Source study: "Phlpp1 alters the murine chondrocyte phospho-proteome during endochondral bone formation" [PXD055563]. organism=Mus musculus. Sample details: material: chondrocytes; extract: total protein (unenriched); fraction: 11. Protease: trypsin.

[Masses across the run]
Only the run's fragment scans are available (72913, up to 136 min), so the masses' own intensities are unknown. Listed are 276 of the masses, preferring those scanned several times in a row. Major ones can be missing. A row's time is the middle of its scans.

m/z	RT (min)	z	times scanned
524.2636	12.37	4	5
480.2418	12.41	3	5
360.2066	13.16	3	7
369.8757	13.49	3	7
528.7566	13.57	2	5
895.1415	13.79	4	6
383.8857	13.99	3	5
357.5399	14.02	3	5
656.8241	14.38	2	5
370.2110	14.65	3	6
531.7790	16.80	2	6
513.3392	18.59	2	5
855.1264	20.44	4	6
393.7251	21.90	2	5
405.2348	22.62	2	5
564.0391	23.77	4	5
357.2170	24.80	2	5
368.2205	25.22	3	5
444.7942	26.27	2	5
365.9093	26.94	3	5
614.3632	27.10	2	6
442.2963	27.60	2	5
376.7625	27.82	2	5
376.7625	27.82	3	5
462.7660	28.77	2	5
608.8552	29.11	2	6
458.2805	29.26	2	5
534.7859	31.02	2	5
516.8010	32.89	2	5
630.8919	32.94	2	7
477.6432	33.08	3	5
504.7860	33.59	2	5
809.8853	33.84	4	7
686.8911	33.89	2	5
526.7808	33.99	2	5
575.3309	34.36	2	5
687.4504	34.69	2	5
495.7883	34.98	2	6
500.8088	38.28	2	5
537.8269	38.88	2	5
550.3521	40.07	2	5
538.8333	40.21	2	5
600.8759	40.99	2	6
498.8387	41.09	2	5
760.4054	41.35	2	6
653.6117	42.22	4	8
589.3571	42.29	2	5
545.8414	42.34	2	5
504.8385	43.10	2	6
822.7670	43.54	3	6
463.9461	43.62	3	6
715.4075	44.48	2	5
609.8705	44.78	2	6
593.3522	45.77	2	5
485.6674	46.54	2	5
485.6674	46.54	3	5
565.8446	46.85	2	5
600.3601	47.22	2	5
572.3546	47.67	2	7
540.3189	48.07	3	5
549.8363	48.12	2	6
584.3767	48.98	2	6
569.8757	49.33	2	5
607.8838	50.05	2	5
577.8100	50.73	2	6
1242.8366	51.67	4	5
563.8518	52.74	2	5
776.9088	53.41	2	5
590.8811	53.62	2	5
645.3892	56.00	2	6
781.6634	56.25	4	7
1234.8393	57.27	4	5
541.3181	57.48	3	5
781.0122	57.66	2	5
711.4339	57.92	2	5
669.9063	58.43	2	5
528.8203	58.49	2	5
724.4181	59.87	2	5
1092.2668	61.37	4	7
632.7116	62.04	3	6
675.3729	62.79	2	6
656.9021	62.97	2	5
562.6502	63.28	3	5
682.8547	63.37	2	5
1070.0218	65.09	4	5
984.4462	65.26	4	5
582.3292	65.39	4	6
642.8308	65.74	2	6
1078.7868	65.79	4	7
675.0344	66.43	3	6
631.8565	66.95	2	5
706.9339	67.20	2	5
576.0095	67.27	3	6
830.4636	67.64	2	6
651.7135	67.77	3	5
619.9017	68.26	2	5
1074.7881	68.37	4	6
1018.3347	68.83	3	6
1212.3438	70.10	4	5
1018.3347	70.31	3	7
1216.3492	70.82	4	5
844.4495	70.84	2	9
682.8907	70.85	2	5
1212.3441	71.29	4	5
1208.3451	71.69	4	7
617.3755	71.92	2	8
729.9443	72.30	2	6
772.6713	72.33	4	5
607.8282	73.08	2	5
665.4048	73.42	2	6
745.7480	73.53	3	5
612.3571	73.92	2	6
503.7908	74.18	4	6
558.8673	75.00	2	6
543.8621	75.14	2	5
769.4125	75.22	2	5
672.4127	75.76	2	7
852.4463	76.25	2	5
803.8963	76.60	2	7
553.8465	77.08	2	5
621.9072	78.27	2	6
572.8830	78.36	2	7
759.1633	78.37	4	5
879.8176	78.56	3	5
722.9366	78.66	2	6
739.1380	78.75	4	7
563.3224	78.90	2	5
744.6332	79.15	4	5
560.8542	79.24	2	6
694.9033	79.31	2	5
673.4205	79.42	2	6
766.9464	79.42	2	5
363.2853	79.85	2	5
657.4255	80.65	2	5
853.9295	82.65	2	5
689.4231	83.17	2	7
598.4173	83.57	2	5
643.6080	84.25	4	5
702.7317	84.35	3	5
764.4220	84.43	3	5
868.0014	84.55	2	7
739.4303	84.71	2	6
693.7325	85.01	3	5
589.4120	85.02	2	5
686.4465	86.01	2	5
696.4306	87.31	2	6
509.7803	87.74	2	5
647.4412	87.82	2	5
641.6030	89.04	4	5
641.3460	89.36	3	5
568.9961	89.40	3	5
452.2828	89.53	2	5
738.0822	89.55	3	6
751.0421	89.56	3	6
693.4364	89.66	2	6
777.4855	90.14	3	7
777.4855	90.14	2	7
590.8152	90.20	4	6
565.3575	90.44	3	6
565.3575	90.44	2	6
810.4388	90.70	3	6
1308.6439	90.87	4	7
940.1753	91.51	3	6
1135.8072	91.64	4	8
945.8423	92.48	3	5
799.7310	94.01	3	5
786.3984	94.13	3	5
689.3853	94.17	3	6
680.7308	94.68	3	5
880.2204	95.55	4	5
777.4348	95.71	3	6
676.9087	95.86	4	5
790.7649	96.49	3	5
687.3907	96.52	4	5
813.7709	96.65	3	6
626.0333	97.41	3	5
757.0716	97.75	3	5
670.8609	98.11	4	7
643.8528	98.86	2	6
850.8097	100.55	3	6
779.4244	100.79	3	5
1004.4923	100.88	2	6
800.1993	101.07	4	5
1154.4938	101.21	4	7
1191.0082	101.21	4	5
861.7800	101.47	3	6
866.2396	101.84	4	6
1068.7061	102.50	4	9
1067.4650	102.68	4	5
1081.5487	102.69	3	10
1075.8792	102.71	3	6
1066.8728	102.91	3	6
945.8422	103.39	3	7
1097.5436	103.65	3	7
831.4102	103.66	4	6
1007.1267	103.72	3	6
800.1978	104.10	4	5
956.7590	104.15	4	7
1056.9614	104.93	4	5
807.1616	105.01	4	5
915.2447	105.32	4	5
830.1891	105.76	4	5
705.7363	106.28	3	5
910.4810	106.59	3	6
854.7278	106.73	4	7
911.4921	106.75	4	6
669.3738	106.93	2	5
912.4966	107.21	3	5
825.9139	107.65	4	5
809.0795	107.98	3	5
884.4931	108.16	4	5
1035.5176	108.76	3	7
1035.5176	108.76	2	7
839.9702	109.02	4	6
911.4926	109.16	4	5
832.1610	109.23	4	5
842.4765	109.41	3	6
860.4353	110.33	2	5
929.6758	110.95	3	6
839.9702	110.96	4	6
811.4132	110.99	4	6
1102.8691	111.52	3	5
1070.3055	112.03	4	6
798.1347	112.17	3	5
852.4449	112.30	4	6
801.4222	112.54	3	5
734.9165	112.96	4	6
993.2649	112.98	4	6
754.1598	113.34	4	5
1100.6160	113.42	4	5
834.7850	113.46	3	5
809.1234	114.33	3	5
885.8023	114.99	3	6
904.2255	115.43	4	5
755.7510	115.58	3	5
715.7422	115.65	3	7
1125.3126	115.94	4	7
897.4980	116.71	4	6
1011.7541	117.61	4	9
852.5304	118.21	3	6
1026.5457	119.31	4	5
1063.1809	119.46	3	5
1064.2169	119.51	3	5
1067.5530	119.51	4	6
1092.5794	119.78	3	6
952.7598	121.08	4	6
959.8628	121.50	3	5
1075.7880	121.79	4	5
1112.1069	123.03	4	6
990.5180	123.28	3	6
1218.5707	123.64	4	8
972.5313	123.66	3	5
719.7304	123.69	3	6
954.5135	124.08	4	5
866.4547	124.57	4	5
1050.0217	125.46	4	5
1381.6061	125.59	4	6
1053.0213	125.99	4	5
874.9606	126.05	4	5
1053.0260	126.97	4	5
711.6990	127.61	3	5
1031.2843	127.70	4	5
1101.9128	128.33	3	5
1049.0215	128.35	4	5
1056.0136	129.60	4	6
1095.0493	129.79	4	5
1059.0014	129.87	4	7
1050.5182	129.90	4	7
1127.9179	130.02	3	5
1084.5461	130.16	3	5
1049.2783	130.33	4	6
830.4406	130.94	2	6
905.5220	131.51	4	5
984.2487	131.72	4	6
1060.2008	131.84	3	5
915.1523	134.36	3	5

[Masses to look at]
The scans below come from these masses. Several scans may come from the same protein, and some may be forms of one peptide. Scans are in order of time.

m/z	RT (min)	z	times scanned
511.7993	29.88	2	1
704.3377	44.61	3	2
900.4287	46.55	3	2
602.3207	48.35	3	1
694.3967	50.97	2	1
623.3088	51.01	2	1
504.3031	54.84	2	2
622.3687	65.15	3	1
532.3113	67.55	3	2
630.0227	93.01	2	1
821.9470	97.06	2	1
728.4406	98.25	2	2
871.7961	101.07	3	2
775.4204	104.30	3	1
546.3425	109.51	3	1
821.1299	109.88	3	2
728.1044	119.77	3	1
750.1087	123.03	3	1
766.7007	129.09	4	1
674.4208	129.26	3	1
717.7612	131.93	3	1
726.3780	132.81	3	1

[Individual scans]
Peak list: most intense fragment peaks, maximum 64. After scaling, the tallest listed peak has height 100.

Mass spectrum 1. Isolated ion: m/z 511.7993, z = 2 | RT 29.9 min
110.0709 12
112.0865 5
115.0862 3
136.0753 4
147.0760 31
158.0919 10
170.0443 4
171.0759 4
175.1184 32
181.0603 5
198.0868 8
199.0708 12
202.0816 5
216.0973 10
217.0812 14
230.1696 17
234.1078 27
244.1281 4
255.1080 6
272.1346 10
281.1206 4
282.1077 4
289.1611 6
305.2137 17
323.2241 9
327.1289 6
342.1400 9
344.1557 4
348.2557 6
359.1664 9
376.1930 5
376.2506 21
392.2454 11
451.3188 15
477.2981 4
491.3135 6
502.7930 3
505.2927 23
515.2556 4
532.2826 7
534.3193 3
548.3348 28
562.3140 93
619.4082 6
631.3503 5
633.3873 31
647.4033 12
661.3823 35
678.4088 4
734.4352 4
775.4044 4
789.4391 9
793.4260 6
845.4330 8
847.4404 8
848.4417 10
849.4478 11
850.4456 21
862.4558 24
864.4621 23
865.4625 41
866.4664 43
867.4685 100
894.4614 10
Assignment: [+304.2071]-SVGVSNR
Probability: 99%
Alternatives: none
Fragment assignments:
- y1+, 175.1184
- y2+, 289.1611
- y3+, 376.1930
- y5+, 532.2826
- y6+, 631.3503
- b1+, 392.2454
- b2+, 491.3135
- b3+, 548.3348
- b4+, 647.4033
- b5+, 734.4352
- y1-NH3+, 158.0919
- y2-NH3+, 272.1346
- y3-NH3+, 359.1664
- y5-NH3+, 515.2556
- a4+, 619.4082
- precursor-H2O++, 502.7930
- imm R-NH3, 112.0865
- whole tag, 305.2137

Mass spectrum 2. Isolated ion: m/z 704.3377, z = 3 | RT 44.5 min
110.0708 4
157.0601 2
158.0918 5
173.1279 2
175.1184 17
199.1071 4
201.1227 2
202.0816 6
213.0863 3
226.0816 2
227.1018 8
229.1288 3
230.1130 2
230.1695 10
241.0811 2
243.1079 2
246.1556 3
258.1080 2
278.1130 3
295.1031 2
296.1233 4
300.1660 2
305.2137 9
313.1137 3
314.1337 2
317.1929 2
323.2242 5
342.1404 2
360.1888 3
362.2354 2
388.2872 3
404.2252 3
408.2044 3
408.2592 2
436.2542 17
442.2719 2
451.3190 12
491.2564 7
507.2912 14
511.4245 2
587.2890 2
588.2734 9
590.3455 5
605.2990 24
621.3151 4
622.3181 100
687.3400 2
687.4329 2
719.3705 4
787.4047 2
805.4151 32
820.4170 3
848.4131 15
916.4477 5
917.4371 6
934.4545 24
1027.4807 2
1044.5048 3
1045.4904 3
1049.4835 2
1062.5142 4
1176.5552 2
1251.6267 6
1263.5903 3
Assignment: [+304.2071]-MADPESNQETVNSSAAR
Probability: 99%
Alternatives: none
Fragment assignments:
- y1+, 175.1184
- y2+, 246.1556
- y3+, 317.1929
- y4+, 404.2252
- y5+, 491.2564
- y6+, 605.2990
- y8+, 805.4151
- y9+, 934.4545
- y10+, 1062.5142
- y11+, 1176.5552
- y12+, 1263.5903
- b1+, 436.2542
- b2+, 507.2912
- b3+, 622.3181
- b4+, 719.3705
- b5+, 848.4131
- b7+, 1049.4835
- y1-NH3+, 158.0918
- y2-NH3+, 229.1288
- y3-NH3+, 300.1660
- y6-H2O+, 587.2890
- y6-NH3+, 588.2734
- y7-NH3+, 687.3400
- y8-H2O+, 787.4047
- y9-H2O+, 916.4477
- y10-H2O+, 1044.5048
- y10-NH3+, 1045.4904
- b6-H2O+, 917.4371
- a1+, 408.2592
- a5+, 820.4170
- internal TV-CO, 173.1279
- internal PE-CO, 199.1071
- internal TV, 201.1227
- internal SN, 202.0816
- internal DP, 213.0863
- internal PE, 227.1018
- internal SAA, 230.1130
- internal NQ, 243.1079
- internal QE, 258.1080
- internal PES-H2O, 296.1233
- internal PES, 314.1337
- whole tag, 305.2137

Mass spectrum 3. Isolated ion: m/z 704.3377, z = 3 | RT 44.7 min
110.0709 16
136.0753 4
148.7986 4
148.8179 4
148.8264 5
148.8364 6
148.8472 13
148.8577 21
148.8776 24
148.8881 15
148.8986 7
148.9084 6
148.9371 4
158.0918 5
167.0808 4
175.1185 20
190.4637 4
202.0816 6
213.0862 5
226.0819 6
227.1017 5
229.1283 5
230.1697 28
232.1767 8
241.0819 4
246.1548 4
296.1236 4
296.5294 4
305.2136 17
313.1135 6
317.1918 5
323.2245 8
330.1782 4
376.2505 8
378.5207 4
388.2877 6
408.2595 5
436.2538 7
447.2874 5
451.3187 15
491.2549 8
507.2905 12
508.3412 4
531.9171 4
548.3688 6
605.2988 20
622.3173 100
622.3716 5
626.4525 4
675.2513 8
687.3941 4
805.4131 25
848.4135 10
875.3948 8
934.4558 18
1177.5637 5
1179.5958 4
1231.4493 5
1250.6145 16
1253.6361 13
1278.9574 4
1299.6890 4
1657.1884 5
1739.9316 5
Same precursor as scan 2 and at about the same time. Recurring here: that scan's b5+, y1+, y2+, y3+, y5+, y6+, y8+ and y9+.
Assignment: [+304.2071]-MADPESNQETVNSSAAR
Probability: 99%
Alternatives: none
Fragment assignments:
- y1+, 175.1185
- y2+, 246.1548
- y3+, 317.1918
- y5+, 491.2549
- y6+, 605.2988
- y8+, 805.4131
- y9+, 934.4558
- b1+, 436.2538
- b2+, 507.2905
- b3+, 622.3173
- b5+, 848.4135
- y1-NH3+, 158.0918
- y2-NH3+, 229.1283
- a1+, 408.2595
- whole tag, 305.2136

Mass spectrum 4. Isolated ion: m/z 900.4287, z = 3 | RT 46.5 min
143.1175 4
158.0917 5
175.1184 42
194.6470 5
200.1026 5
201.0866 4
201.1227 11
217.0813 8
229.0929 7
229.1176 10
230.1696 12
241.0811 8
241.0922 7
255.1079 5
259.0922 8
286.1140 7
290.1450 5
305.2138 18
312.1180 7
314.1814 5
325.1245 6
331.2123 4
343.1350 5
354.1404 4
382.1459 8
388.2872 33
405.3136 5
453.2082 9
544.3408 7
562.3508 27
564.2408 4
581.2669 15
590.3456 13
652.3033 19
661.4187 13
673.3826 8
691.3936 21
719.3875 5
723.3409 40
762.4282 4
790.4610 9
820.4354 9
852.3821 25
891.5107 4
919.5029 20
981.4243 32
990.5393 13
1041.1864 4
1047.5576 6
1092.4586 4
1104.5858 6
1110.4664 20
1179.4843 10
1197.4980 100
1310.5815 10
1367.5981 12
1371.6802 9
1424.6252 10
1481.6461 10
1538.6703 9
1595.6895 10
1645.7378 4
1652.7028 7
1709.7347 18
Assignment: VEK[+304.2071]EEAGGGGGGGISEEEAAQYDR
Probability: 99%
Alternatives: none
Fragment assignments:
- y1+, 175.1184
- y2+, 290.1450
- y3+, 453.2082
- y4+, 581.2669
- y5+, 652.3033
- y6+, 723.3409
- y7+, 852.3821
- y8+, 981.4243
- y9+, 1110.4664
- y10+, 1197.4980
- y11+, 1310.5815
- y12+, 1367.5981
- y13+, 1424.6252
- y14+, 1481.6461
- y15+, 1538.6703
- y16+, 1595.6895
- y17+, 1652.7028
- y18+, 1709.7347
- b2+, 229.1176
- b3+, 661.4187
- b3++, 331.2123
- b4+, 790.4610
- b5+, 919.5029
- b6+, 990.5393
- b7+, 1047.5576
- b8+, 1104.5858
- y1-NH3+, 158.0917
- y4-NH3+, 564.2408
- y9-H2O+, 1092.4586
- y10-H2O+, 1179.4843
- b13-H2O+, 1371.6802
- a2+, 201.1227
- a5+, 891.5107
- internal AQ, 200.1026
- internal EA, 201.0866
- internal SE, 217.0813
- internal GGGG, 229.0929
- internal EE-H2O, 241.0811
- internal EE, 259.0922
- internal EK[+304.2071]-H2O, 544.3408
- internal EK[+304.2071], 562.3508
- internal EK[+304.2071]E-H2O, 673.3826
- internal EK[+304.2071]E, 691.3936
- internal K[+304.2071]EEA, 762.4282
- internal EK[+304.2071]EE, 820.4354
- whole tag, 305.2138

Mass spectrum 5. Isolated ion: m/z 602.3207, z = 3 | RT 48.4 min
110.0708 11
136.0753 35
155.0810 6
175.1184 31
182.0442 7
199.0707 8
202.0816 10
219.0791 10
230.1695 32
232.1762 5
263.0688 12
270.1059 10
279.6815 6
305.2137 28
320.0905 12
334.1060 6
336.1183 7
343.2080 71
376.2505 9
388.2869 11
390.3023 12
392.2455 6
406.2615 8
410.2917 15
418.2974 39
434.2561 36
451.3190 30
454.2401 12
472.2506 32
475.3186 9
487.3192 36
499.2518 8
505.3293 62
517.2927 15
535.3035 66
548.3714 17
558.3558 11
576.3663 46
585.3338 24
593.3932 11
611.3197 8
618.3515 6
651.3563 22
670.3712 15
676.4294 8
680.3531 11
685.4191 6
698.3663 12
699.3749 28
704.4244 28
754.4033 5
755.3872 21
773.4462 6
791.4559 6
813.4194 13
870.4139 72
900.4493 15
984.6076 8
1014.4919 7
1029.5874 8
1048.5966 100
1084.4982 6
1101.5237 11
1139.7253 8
Assignment: [+304.2071]-LSAQSNSNNIEPAR
Probability: 99%
Alternatives: none
Fragment assignments:
- y1+, 175.1184
- y3+, 343.2080
- y4+, 472.2506
- y5+, 585.3338
- y6+, 699.3749
- y7+, 813.4194
- y8+, 900.4493
- y9+, 1014.4919
- y10+, 1101.5237
- b1+, 418.2974
- b2+, 505.3293
- b3+, 576.3663
- b4+, 704.4244
- b5+, 791.4559
- y4-H2O+, 454.2401
- y10-NH3+, 1084.4982
- b2-H2O+, 487.3192
- b3-H2O+, 558.3558
- b5-H2O+, 773.4462
- a1+, 390.3023
- a3+, 548.3714
- a4+, 676.4294
- internal SN, 202.0816
- whole tag, 305.2137

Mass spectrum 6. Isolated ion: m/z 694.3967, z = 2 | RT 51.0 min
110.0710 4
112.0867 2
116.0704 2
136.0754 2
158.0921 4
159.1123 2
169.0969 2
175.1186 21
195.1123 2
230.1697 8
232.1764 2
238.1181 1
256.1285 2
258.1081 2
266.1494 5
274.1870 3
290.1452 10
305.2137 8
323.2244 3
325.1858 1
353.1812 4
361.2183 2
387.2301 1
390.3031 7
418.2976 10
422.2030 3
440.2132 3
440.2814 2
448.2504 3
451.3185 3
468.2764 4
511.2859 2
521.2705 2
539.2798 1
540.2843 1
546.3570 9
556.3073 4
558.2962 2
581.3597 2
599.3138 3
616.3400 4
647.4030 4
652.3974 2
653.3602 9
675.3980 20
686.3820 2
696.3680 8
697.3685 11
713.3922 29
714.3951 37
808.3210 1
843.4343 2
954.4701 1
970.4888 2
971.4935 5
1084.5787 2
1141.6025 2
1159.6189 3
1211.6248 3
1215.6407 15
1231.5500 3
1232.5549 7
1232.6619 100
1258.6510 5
Assignment: [+304.2071]-LQEPPASSVR
Probability: 99%
Alternatives: none
Fragment assignments:
- y1+, 175.1186
- y2+, 274.1870
- y3+, 361.2183
- y4+, 448.2504
- y6+, 616.3400
- y7+, 713.3922
- y9+, 970.4888
- b1+, 418.2976
- b2+, 546.3570
- b3+, 675.3980
- y1-NH3+, 158.0921
- y6-NH3+, 599.3138
- y7-NH3+, 696.3680
- a1+, 390.3031
- a3+, 647.4030
- internal PAS-H2O, 238.1181
- internal PAS, 256.1285
- internal PPA, 266.1494
- internal PPAS, 353.1812
- internal PPASS, 440.2132
- internal PPASSV, 539.2798
- imm R-NH3, 112.0867
- whole tag, 305.2137

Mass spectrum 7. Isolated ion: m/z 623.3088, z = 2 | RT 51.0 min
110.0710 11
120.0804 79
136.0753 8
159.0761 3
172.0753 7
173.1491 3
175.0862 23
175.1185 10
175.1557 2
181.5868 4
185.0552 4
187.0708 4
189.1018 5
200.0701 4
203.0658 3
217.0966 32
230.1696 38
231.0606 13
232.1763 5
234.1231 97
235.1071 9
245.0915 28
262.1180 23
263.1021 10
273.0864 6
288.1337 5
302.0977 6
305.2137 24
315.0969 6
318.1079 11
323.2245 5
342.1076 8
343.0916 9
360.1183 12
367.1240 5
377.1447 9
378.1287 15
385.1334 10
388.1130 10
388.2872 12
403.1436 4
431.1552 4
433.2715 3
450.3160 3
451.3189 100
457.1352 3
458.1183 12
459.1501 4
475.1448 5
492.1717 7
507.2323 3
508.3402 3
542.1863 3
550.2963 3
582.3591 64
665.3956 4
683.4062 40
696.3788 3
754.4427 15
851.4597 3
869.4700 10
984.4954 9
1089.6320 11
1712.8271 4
Assignment: NFDDATMK[+304.2071]
Probability: 99%
Alternatives: none
Fragment assignments:
- y1+, 451.3189
- y2+, 582.3591
- y3+, 683.4062
- y4+, 754.4427
- y5+, 869.4700
- y6+, 984.4954
- b2+, 262.1180
- b3+, 377.1447
- b4+, 492.1717
- y3-H2O+, 665.3956
- y5-H2O+, 851.4597
- b2-NH3+, 245.0915
- b3-NH3+, 360.1183
- b4-NH3+, 475.1448
- a2+, 234.1231
- internal DA-CO, 159.0761
- internal DA, 187.0708
- internal DD-CO, 203.0658
- internal DD, 231.0606
- internal FD-CO, 235.1071
- internal FD, 263.1021
- internal DDA, 302.0977
- internal FDD, 378.1287
- internal DDAT, 403.1436
- imm F, 120.0804
- whole tag, 305.2137

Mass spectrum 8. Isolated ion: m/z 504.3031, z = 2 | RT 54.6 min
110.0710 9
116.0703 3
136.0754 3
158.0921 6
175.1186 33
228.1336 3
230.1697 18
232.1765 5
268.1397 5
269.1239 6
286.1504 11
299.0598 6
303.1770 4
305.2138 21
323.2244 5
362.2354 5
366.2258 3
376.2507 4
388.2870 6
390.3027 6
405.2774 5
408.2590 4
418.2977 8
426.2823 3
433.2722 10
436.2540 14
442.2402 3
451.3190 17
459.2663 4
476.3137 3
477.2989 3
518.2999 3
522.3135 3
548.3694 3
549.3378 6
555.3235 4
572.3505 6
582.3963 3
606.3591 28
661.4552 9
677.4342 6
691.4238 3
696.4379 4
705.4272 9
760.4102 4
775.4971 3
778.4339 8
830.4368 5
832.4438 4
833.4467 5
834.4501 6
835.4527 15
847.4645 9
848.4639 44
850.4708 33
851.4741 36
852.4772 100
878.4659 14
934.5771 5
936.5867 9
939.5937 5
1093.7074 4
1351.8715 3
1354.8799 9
Assignment: [+304.2071]-MLVGGAR
Probability: 75%
Alternatives: [+304.2071]-MLGVGAR, probability 10%
Fragment assignments under the best match:
- y1+, 175.1186
- y3+, 303.1770
- y5+, 459.2663
- y6+, 572.3505
- b1+, 436.2540
- b2+, 549.3378
- b4+, 705.4272
- y1-NH3+, 158.0921
- y3-NH3+, 286.1504
- y5-NH3+, 442.2402
- y6-NH3+, 555.3235
- a1+, 408.2590
- a4+, 677.4342
- whole tag, 305.2138

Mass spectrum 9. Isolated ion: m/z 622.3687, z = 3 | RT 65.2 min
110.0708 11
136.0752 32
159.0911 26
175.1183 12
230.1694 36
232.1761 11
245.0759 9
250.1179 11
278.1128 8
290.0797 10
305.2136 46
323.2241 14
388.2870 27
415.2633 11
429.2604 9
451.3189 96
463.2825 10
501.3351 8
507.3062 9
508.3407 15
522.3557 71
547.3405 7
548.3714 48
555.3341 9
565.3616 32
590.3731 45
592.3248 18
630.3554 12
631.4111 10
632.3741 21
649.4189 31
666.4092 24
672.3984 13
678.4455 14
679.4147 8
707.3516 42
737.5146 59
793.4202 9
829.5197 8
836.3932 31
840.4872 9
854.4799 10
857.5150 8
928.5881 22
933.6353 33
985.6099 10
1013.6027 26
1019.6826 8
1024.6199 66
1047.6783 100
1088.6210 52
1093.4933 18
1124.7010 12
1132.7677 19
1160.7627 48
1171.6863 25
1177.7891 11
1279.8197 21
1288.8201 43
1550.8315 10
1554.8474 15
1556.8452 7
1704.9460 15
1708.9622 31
Assignment: [+304.2071]-RVEPAVGWTGGK[+304.2071]
Probability: 99%
Alternatives: none
Fragment assignments:
- y1+, 451.3189
- y2+, 508.3407
- y3+, 565.3616
- y4+, 666.4092
- b5+, 857.5150
- b5++, 429.2604
- b7+, 1013.6027
- b7++, 507.3062
- b3-NH3+, 672.3984
- b5-NH3+, 840.4872
- a5+, 829.5197
- a7+, 985.6099
- imm W, 159.0911
- whole tag, 305.2136

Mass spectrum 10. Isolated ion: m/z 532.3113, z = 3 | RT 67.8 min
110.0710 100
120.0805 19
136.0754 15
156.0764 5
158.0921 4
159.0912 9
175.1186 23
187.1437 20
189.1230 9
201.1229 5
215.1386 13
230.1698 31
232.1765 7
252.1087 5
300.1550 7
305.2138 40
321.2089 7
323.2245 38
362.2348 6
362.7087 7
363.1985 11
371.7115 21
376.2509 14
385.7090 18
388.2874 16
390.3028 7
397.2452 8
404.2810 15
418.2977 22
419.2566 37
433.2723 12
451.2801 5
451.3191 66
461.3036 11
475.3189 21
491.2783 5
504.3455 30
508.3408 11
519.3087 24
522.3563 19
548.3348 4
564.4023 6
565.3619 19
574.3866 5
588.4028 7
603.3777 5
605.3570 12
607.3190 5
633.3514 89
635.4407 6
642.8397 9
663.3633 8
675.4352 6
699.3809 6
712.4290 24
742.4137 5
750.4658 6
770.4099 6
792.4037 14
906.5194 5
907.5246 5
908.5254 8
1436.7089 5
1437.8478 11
Assignment: [+304.2071]-VDNHLFNK[+304.2071]
Probability: 99%
Alternatives: none
Fragment assignments:
- y1+, 451.3191
- y2+, 565.3619
- y3+, 712.4290
- b1+, 404.2810
- b2+, 519.3087
- b3+, 633.3514
- b4+, 770.4099
- b4++, 385.7090
- y2-NH3+, 548.3348
- a3+, 605.3570
- a4+, 742.4137
- imm H, 110.0710
- imm F, 120.0805
- whole tag, 305.2138

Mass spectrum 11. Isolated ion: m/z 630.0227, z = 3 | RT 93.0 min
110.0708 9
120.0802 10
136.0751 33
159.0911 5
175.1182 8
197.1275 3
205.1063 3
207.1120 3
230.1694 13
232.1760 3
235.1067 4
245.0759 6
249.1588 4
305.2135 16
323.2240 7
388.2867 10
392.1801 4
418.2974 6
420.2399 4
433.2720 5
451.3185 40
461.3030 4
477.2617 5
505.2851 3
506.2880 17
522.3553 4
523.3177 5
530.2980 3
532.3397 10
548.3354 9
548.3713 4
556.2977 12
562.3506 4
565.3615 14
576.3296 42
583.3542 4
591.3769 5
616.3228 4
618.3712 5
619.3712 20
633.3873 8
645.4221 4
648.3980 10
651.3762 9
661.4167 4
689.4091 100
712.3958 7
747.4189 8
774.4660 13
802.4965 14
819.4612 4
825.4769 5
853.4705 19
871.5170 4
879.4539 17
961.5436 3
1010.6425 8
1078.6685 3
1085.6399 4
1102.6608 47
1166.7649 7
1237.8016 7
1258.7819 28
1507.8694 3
Assignment: [+304.2071]-DGVILC[+57.0215]TLM[+15.9949]NK[+304.2071]
Probability: 99%
Alternatives: none
Fragment assignments:
- y1+, 451.3185
- y2+, 565.3615
- y3+, 712.3958
- y4+, 825.4769
- b1+, 420.2399
- b2+, 477.2617
- b3+, 576.3296
- b4+, 689.4091
- b5+, 802.4965
- y3-CH4SO+, 648.3980
- a3+, 548.3354
- a4+, 661.4167
- whole tag, 305.2135

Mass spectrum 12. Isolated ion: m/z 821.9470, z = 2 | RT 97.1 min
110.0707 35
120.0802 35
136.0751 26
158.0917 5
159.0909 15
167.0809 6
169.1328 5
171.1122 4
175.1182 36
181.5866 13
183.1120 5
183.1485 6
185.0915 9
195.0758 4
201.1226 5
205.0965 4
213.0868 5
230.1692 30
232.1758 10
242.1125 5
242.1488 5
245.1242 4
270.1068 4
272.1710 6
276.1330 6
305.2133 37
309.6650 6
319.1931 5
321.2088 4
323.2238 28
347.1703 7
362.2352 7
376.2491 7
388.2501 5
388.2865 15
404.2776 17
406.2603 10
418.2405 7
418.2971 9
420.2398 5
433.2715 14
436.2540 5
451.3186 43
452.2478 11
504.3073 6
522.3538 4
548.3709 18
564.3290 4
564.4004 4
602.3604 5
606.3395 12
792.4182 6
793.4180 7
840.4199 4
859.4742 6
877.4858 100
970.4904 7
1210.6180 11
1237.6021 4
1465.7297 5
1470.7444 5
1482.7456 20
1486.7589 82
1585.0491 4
Assignment: [+304.2071]-QAFDGFAALGVSR
Probability: 90%
Alternatives: none
Fragment assignments:
- y1+, 175.1182
- y4+, 418.2405
- y6+, 602.3604
- y9+, 877.4858
- y12+, 1210.6180
- b1+, 433.2715
- b2+, 504.3073
- b6+, 970.4904
- y1-NH3+, 158.0917
- y2-NH3+, 245.1242
- y9-H2O+, 859.4742
- internal ALG, 242.1488
- internal GFA, 276.1330
- internal GFAA, 347.1703
- imm F, 120.0802
- whole tag, 305.2133

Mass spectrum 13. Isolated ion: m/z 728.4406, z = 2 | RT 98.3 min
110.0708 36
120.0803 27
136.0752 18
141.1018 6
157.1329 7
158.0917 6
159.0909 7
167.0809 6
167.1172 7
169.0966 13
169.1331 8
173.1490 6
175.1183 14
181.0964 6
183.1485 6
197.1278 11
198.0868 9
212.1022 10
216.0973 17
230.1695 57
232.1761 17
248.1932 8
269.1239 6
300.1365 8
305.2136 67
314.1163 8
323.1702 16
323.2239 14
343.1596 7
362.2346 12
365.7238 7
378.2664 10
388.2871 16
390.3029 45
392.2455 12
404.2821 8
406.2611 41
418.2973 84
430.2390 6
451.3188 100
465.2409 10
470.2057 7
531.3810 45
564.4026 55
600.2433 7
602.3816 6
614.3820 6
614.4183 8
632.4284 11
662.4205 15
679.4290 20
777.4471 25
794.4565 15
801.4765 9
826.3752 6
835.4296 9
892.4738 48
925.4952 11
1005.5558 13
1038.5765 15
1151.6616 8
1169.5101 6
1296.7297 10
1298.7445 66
Assignment: [+304.2071]-LLMDDLK[+304.2071]
Probability: 99%
Alternatives: none
Fragment assignments:
- y1+, 451.3188
- y2+, 564.4026
- y3+, 679.4290
- y4+, 794.4565
- y5+, 925.4952
- y6+, 1038.5765
- b1+, 418.2973
- b2+, 531.3810
- b3+, 662.4205
- b4+, 777.4471
- b5+, 892.4738
- b6+, 1005.5558
- a1+, 390.3029
- whole tag, 305.2136

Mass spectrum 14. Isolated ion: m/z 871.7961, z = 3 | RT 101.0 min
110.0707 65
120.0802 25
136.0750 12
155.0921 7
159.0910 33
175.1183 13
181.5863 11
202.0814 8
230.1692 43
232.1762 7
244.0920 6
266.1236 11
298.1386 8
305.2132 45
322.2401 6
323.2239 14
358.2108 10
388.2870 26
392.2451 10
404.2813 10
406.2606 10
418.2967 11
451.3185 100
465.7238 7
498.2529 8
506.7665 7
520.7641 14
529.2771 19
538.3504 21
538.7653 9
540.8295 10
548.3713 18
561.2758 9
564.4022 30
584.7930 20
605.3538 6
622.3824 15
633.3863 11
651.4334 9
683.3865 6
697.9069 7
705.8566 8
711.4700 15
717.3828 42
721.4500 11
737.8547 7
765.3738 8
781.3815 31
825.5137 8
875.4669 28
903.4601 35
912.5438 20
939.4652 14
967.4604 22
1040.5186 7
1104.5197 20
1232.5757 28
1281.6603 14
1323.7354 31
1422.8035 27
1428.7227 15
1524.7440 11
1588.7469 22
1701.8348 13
Assignment: [+304.2071]-SM[+15.9949]QNWHQLENLSNFIK[+304.2071]
Probability: 99%
Alternatives: none
Fragment assignments:
- y1+, 451.3185
- y2+, 564.4022
- y3+, 711.4700
- y4+, 825.5137
- y5+, 912.5438
- b1+, 392.2451
- b4+, 781.3815
- b5+, 967.4604
- b6+, 1104.5197
- b7+, 1232.5757
- b9++, 737.8547
- b10+, 1588.7469
- b11+, 1701.8348
- b4-CH4SO+, 717.3828
- b5-CH4SO+, 903.4601
- b6-CH4SO+, 1040.5186
- b8-CH4SO+, 1281.6603
- b10-CH4SO+, 1524.7440
- a5+, 939.4652
- imm H, 110.0707
- imm F, 120.0802
- imm W, 159.0910
- whole tag, 305.2132
Probably mixed in: [+304.2071]-VK[+304.2071]EDENVPFLLVGNK[+304.2071] [z=3] - y3+ 622.3824, y4+ 721.4500, b6+ 1323.7354, b7+ 1422.8035

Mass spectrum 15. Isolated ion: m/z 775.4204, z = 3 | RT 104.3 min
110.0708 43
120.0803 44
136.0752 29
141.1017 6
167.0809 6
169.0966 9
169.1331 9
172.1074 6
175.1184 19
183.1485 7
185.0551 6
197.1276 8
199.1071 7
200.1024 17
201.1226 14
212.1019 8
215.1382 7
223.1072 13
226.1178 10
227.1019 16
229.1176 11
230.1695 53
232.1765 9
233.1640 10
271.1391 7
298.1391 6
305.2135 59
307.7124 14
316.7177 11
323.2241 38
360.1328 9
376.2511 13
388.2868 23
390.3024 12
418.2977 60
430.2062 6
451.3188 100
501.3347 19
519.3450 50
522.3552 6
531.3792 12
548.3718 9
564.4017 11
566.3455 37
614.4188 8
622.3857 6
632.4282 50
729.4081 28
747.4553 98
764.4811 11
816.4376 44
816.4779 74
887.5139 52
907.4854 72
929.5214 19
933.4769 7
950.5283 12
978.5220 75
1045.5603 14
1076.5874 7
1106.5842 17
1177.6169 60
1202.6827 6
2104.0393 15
Assignment: [+304.2071]-ITLDC[+57.0215]AQAAFISYDK[+304.2071]
Probability: 99%
Alternatives: none
Fragment assignments:
- y1+, 451.3188
- y2+, 566.3455
- y3+, 729.4081
- y4+, 816.4376
- y5+, 929.5214
- y6+, 1076.5874
- b1+, 418.2977
- b2+, 519.3450
- b3+, 632.4282
- b4+, 747.4553
- b5+, 907.4854
- b6+, 978.5220
- b7+, 1106.5842
- b8+, 1177.6169
- b2-H2O+, 501.3347
- b3-H2O+, 614.4188
- a1+, 390.3024
- a6+, 950.5283
- internal AQ-CO, 172.1074
- internal TL-H2O, 197.1276
- internal AQ, 200.1024
- internal IS, 201.1226
- internal TL, 215.1382
- internal LD, 229.1176
- internal AQA, 271.1391
- internal C[+57.0215]AQ, 360.1328
- imm F, 120.0803
- imm Y, 136.0752
- whole tag, 305.2135

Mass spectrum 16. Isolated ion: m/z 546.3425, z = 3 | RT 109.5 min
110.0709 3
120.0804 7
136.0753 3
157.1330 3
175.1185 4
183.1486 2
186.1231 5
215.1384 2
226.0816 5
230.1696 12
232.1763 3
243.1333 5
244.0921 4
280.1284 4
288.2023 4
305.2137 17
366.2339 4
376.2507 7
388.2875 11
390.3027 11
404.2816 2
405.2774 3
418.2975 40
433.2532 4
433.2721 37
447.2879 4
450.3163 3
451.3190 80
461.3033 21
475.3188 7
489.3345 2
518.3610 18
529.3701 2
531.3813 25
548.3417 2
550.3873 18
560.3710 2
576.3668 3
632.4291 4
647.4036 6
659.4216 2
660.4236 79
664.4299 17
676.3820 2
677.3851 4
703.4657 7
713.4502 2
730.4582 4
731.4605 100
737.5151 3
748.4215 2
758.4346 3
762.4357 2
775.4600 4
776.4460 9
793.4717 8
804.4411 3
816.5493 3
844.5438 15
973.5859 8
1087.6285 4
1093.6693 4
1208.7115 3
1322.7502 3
Assignment: [+304.2071]-ILEAIENVK[+304.2071]
Probability: 99%
Alternatives: none
Fragment assignments:
- y1+, 451.3190
- y2+, 550.3873
- y3+, 664.4299
- y4+, 793.4717
- b1+, 418.2975
- b2+, 531.3813
- b3+, 660.4236
- b4+, 731.4605
- b5+, 844.5438
- b6+, 973.5859
- b7+, 1087.6285
- y3-NH3+, 647.4036
- y4-H2O+, 775.4600
- y4-NH3+, 776.4460
- b4-H2O+, 713.4502
- a1+, 390.3027
- a3+, 632.4291
- a4+, 703.4657
- a5+, 816.5493
- internal LE-CO, 215.1384
- internal EN-H2O, 226.0816
- internal LE, 243.1333
- internal EN, 244.0921
- whole tag, 305.2137

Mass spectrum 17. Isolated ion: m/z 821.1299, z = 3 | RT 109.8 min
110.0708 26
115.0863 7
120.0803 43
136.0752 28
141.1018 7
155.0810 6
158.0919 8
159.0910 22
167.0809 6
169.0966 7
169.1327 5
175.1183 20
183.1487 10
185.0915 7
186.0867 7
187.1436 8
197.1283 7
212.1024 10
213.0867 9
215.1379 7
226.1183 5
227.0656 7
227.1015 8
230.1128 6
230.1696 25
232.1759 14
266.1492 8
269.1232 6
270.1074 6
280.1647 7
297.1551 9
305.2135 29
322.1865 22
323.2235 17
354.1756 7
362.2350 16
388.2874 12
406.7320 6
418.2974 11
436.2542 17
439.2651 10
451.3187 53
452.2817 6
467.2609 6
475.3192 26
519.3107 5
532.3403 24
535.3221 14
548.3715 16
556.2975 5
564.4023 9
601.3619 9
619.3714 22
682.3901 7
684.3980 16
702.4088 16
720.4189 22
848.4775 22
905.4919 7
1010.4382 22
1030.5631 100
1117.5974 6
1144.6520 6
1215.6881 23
Assignment: [+304.2071]-GLGSTQGQTIALPAQGLIEFR
Probability: 99%
Alternatives: none
Fragment assignments:
- y1+, 175.1183
- y2+, 322.1865
- y3++, 226.1183
- y8++, 467.2609
- y9+, 1030.5631
- b1+, 362.2350
- b2+, 475.3192
- b3+, 532.3403
- b4+, 619.3714
- b5+, 720.4189
- b6+, 848.4775
- b7+, 905.4919
- y1-NH3+, 158.0919
- b4-H2O+, 601.3619
- b5-H2O+, 702.4088
- internal PAQ, 297.1551
- internal PAQG, 354.1756
- imm F, 120.0803
- whole tag, 305.2135

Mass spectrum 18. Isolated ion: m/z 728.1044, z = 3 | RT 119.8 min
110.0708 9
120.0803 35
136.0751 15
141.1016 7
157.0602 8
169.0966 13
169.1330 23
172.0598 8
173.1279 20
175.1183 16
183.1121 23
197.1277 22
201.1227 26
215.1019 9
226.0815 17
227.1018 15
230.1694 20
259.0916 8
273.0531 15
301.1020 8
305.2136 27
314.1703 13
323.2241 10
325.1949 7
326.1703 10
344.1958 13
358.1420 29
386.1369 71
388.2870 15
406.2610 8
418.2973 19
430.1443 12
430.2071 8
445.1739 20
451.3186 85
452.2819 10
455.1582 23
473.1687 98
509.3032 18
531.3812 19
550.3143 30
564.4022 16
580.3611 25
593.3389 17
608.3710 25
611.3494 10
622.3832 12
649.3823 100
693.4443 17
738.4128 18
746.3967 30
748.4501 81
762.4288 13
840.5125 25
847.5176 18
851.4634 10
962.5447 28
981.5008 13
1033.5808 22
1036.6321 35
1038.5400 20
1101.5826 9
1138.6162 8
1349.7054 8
Assignment: [+304.2071]-SSAVVVDAIPVFLEK[+304.2071]
Probability: 99%
Alternatives: none
Fragment assignments:
- y1+, 451.3186
- y2+, 580.3611
- y3+, 693.4443
- y4+, 840.5125
- y6+, 1036.6321
- b3+, 550.3143
- b4+, 649.3823
- b5+, 748.4501
- b6+, 847.5176
- b7+, 962.5447
- b8+, 1033.5808
- internal VVD, 314.1703
- internal PVF, 344.1958
- imm F, 120.0803
- whole tag, 305.2136

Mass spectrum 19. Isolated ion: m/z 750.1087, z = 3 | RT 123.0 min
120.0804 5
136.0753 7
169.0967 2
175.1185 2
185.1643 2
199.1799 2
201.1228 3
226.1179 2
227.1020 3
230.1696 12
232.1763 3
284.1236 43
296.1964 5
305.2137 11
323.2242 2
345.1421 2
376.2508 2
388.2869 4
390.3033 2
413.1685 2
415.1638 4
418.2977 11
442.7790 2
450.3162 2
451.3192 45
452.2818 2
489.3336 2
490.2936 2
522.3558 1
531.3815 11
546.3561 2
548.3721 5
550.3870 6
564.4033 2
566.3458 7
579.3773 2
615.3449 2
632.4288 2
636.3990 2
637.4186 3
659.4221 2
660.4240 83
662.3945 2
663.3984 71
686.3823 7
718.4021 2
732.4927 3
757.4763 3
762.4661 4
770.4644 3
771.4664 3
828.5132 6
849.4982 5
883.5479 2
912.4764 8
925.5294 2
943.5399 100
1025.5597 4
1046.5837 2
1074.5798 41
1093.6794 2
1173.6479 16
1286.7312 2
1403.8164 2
Assignment: [+304.2071]-LLEPADMVLLSVPDK[+304.2071]
Probability: 99%
Alternatives: none
Fragment assignments:
- y1+, 451.3192
- y2+, 566.3458
- y3+, 663.3984
- y4+, 762.4661
- y5+, 849.4982
- b1+, 418.2977
- b2+, 531.3815
- b3+, 660.4240
- b4+, 757.4763
- b5+, 828.5132
- b6+, 943.5399
- b7+, 1074.5798
- b8+, 1173.6479
- b9+, 1286.7312
- b6-H2O+, 925.5294
- a1+, 390.3033
- a3+, 632.4288
- a7+, 1046.5837
- internal PA, 169.0967
- internal LS, 201.1228
- internal EP, 227.1020
- internal PAD, 284.1236
- internal EPAD, 413.1685
- internal PADM, 415.1638
- whole tag, 305.2137

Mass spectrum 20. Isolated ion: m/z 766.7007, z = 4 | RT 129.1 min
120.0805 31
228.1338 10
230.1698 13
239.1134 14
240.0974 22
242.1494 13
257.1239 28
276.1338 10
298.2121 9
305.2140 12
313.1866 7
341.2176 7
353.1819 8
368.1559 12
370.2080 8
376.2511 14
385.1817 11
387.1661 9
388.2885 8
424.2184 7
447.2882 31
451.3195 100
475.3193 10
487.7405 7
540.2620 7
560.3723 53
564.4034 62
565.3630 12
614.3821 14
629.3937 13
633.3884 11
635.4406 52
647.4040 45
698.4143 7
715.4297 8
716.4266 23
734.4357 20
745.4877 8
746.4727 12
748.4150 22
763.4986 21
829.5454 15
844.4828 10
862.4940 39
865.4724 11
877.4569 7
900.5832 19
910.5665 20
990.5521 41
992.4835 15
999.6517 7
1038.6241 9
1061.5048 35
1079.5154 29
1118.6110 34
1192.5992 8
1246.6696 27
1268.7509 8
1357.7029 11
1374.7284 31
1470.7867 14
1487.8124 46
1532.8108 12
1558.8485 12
Assignment: [+304.2071]-AALSSQQQQQLALLLQQFQALK[+304.2071]
Probability: 99%
Alternatives: none
Fragment assignments:
- y1+, 451.3195
- y2+, 564.4034
- y3+, 635.4406
- y4+, 763.4986
- y5+, 910.5665
- y6+, 1038.6241
- b1+, 376.2511
- b2+, 447.2882
- b3+, 560.3723
- b4+, 647.4040
- b5+, 734.4357
- b6+, 862.4940
- b7+, 990.5521
- b8+, 1118.6110
- b9+, 1246.6696
- b10+, 1374.7284
- b11+, 1487.8124
- b12+, 1558.8485
- y4-H2O+, 745.4877
- y4-NH3+, 746.4727
- b4-H2O+, 629.3937
- b5-H2O+, 716.4266
- b6-H2O+, 844.4828
- b10-NH3+, 1357.7029
- b11-NH3+, 1470.7867
- internal QL, 242.1494
- internal QQ, 257.1239
- internal QF, 276.1338
- internal LAL, 298.2121
- internal QLA, 313.1866
- internal QQL, 370.2080
- internal QQQ, 385.1817
- imm F, 120.0805
- whole tag, 305.2140

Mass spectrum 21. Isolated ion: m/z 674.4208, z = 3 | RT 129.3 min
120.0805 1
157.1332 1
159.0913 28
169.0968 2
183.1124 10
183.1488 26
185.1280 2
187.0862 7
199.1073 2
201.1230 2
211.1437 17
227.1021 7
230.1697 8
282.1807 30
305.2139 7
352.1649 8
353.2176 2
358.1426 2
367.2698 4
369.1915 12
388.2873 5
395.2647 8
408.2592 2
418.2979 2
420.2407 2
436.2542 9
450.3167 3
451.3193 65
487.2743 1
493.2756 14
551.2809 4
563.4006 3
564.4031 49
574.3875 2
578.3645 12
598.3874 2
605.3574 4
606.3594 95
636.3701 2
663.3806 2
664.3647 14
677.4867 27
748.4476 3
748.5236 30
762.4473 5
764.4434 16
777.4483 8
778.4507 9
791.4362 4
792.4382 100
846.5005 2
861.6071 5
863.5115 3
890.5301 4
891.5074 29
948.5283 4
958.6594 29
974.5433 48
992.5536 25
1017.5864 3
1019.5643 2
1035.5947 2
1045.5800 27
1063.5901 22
Assignment: [+304.2071]-MGLWVTAPIALLK[+304.2071]
Probability: 99%
Alternatives: none
Fragment assignments:
- y1+, 451.3193
- y2+, 564.4031
- y3+, 677.4867
- y4+, 748.5236
- y5+, 861.6071
- y6+, 958.6594
- b1+, 436.2542
- b2+, 493.2756
- b3+, 606.3594
- b4+, 792.4382
- b5+, 891.5074
- b6+, 992.5536
- b7+, 1063.5901
- b6-H2O+, 974.5433
- b7-H2O+, 1045.5800
- a1+, 408.2592
- a3+, 578.3645
- a4+, 764.4434
- a5+, 863.5115
- a7+, 1035.5947
- internal IA-CO, 157.1332
- internal AP, 169.0968
- internal VT-H2O, 183.1124
- internal PI-CO, 183.1488
- internal IA, 185.1280
- internal VT, 201.1230
- internal PI, 211.1437
- internal API, 282.1807
- internal APIA, 353.2176
- internal PIAL, 395.2647
- imm W, 159.0913
- whole tag, 305.2139

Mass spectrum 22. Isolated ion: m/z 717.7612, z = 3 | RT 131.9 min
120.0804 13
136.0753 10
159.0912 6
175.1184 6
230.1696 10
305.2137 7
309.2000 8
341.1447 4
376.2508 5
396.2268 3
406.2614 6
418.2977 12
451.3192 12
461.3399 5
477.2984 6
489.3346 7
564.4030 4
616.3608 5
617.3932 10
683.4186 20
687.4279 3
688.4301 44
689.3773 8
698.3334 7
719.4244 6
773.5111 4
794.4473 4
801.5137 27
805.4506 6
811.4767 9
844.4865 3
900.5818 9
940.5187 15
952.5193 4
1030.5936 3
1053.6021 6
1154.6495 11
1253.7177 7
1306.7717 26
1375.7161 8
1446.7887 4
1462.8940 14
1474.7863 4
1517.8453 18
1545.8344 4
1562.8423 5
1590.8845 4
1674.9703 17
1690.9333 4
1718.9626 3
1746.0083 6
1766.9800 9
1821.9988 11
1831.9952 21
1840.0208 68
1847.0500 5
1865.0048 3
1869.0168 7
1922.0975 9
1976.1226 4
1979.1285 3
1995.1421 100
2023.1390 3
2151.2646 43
Assignment: not identified

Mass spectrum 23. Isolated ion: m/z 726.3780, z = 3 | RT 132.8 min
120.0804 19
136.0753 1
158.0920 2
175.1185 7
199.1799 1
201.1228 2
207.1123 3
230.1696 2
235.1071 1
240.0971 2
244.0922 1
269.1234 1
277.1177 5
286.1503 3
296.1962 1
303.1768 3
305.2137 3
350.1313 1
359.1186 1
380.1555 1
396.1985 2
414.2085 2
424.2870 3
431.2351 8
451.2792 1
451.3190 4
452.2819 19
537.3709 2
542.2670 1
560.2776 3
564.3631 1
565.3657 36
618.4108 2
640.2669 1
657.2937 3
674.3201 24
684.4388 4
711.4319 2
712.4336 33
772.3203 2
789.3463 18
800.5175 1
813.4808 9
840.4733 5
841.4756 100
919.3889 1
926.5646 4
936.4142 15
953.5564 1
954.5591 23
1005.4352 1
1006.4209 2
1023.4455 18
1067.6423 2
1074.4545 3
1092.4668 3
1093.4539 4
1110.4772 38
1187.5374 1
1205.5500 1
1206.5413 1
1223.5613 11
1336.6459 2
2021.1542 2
Assignment: [+304.2071]-FLFEILSSFDNEQQR
Probability: 99%
Alternatives: none
Fragment assignments:
- y1+, 175.1185
- y2+, 303.1768
- y3+, 431.2351
- y4+, 560.2776
- y5+, 674.3201
- y6+, 789.3463
- y7+, 936.4142
- y8+, 1023.4455
- y9+, 1110.4772
- y10+, 1223.5613
- y11+, 1336.6459
- b1+, 452.2819
- b2+, 565.3657
- b3+, 712.4336
- b4+, 841.4756
- b5+, 954.5591
- b6+, 1067.6423
- y1-NH3+, 158.0920
- y2-NH3+, 286.1503
- y3-NH3+, 414.2085
- y4-H2O+, 542.2670
- y5-NH3+, 657.2937
- y6-NH3+, 772.3203
- y7-NH3+, 919.3889
- y8-H2O+, 1005.4352
- y8-NH3+, 1006.4209
- y9-H2O+, 1092.4668
- y9-NH3+, 1093.4539
- y10-H2O+, 1205.5500
- y10-NH3+, 1206.5413
- a1+, 424.2870
- a2+, 537.3709
- a3+, 684.4388
- a4+, 813.4808
- a5+, 926.5646
- internal LS, 201.1228
- internal SF-CO, 207.1123
- internal SF, 235.1071
- internal NE, 244.0922
- internal FE, 277.1177
- internal SFD, 350.1313
- internal DNE, 359.1186
- imm F, 120.0804
- whole tag, 305.2137

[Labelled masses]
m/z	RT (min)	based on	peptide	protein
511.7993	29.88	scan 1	[+304.2071]-SVGVSNR	Gigyf2
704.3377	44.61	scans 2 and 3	[+304.2071]-MADPESNQETVNSSAAR	Trip12
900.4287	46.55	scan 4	VEK[+304.2071]EEAGGGGGGGISEEEAAQYDR	Sae1
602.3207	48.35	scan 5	[+304.2071]-LSAQSNSNNIEPAR	Trip12
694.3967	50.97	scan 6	[+304.2071]-LQEPPASSVR	Cpsf1
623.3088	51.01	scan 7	NFDDATMK[+304.2071]	Cnn2
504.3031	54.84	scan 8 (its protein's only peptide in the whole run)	[+304.2071]-MLVGGAR (uncertain)	Uncharacterized protein (Q3UMK6), if the peptide is right (rests on one peptide)
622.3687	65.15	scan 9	[+304.2071]-RVEPAVGWTGGK[+304.2071]	Cpsf1
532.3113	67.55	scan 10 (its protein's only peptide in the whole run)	[+304.2071]-VDNHLFNK[+304.2071]	Pip4k2b (or a close relative) (rests on one peptide)
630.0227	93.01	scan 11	[+304.2071]-DGVILC[+57.0215]TLM[+15.9949]NK[+304.2071]	Cnn2
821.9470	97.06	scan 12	[+304.2071]-QAFDGFAALGVSR	Ehbp1l1
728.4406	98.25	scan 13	[+304.2071]-LLMDDLK[+304.2071]	Acsl1
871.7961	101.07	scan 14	[+304.2071]-SM[+15.9949]QNWHQLENLSNFIK[+304.2071]	Cnn2
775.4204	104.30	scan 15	[+304.2071]-ITLDC[+57.0215]AQAAFISYDK[+304.2071]	Cpsf1
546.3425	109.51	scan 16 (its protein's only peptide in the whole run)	[+304.2071]-ILEAIENVK[+304.2071]	Pus7l (rests on one peptide)
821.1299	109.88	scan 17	[+304.2071]-GLGSTQGQTIALPAQGLIEFR	Pura
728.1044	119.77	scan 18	[+304.2071]-SSAVVVDAIPVFLEK[+304.2071]	Trip12
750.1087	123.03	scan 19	[+304.2071]-LLEPADMVLLSVPDK[+304.2071]	Ehbp1l1
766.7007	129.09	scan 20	[+304.2071]-AALSSQQQQQLALLLQQFQALK[+304.2071]	Gigyf2
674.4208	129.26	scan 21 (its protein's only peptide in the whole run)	[+304.2071]-MGLWVTAPIALLK[+304.2071]	Cdipt (rests on one peptide)
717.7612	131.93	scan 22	not assigned	-
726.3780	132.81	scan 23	[+304.2071]-FLFEILSSFDNEQQR	Trip12

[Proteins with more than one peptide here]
- Scans 1 and 20: 2 peptides of GRB10-interacting GYF protein 2 (Gigyf2, Q6Y7W8). These scans cover residues 647-668 and 1110-1116 of its 1291 residues.
- Scans 2, 3, 5, 18 and 23: 4 peptides of E3 ubiquitin-protein ligase TRIP12 (Trip12, G5E870). These scans cover residues 356-372, 521-535, 1086-1099 and 1931-1945 of its 2025 residues.
- Scans 6, 9 and 15: 3 peptides of Cleavage and polyadenylation specificity factor subunit 1 (Cpsf1, Q9EPU4). These scans cover residues 320-334, 400-409 and 423-434 of its 1441 residues.
- Scans 7, 11 and 14: 3 peptides of Calponin-2 (Cnn2, Q08093). These scans cover residues 56-66, 78-93 and 153-160 of its 305 residues.
- Scans 12 and 19: 2 peptides of EH domain-binding protein 1-like protein 1 (Ehbp1l1, Q99MS7). These scans cover residues 1274-1301 of its 1716 residues.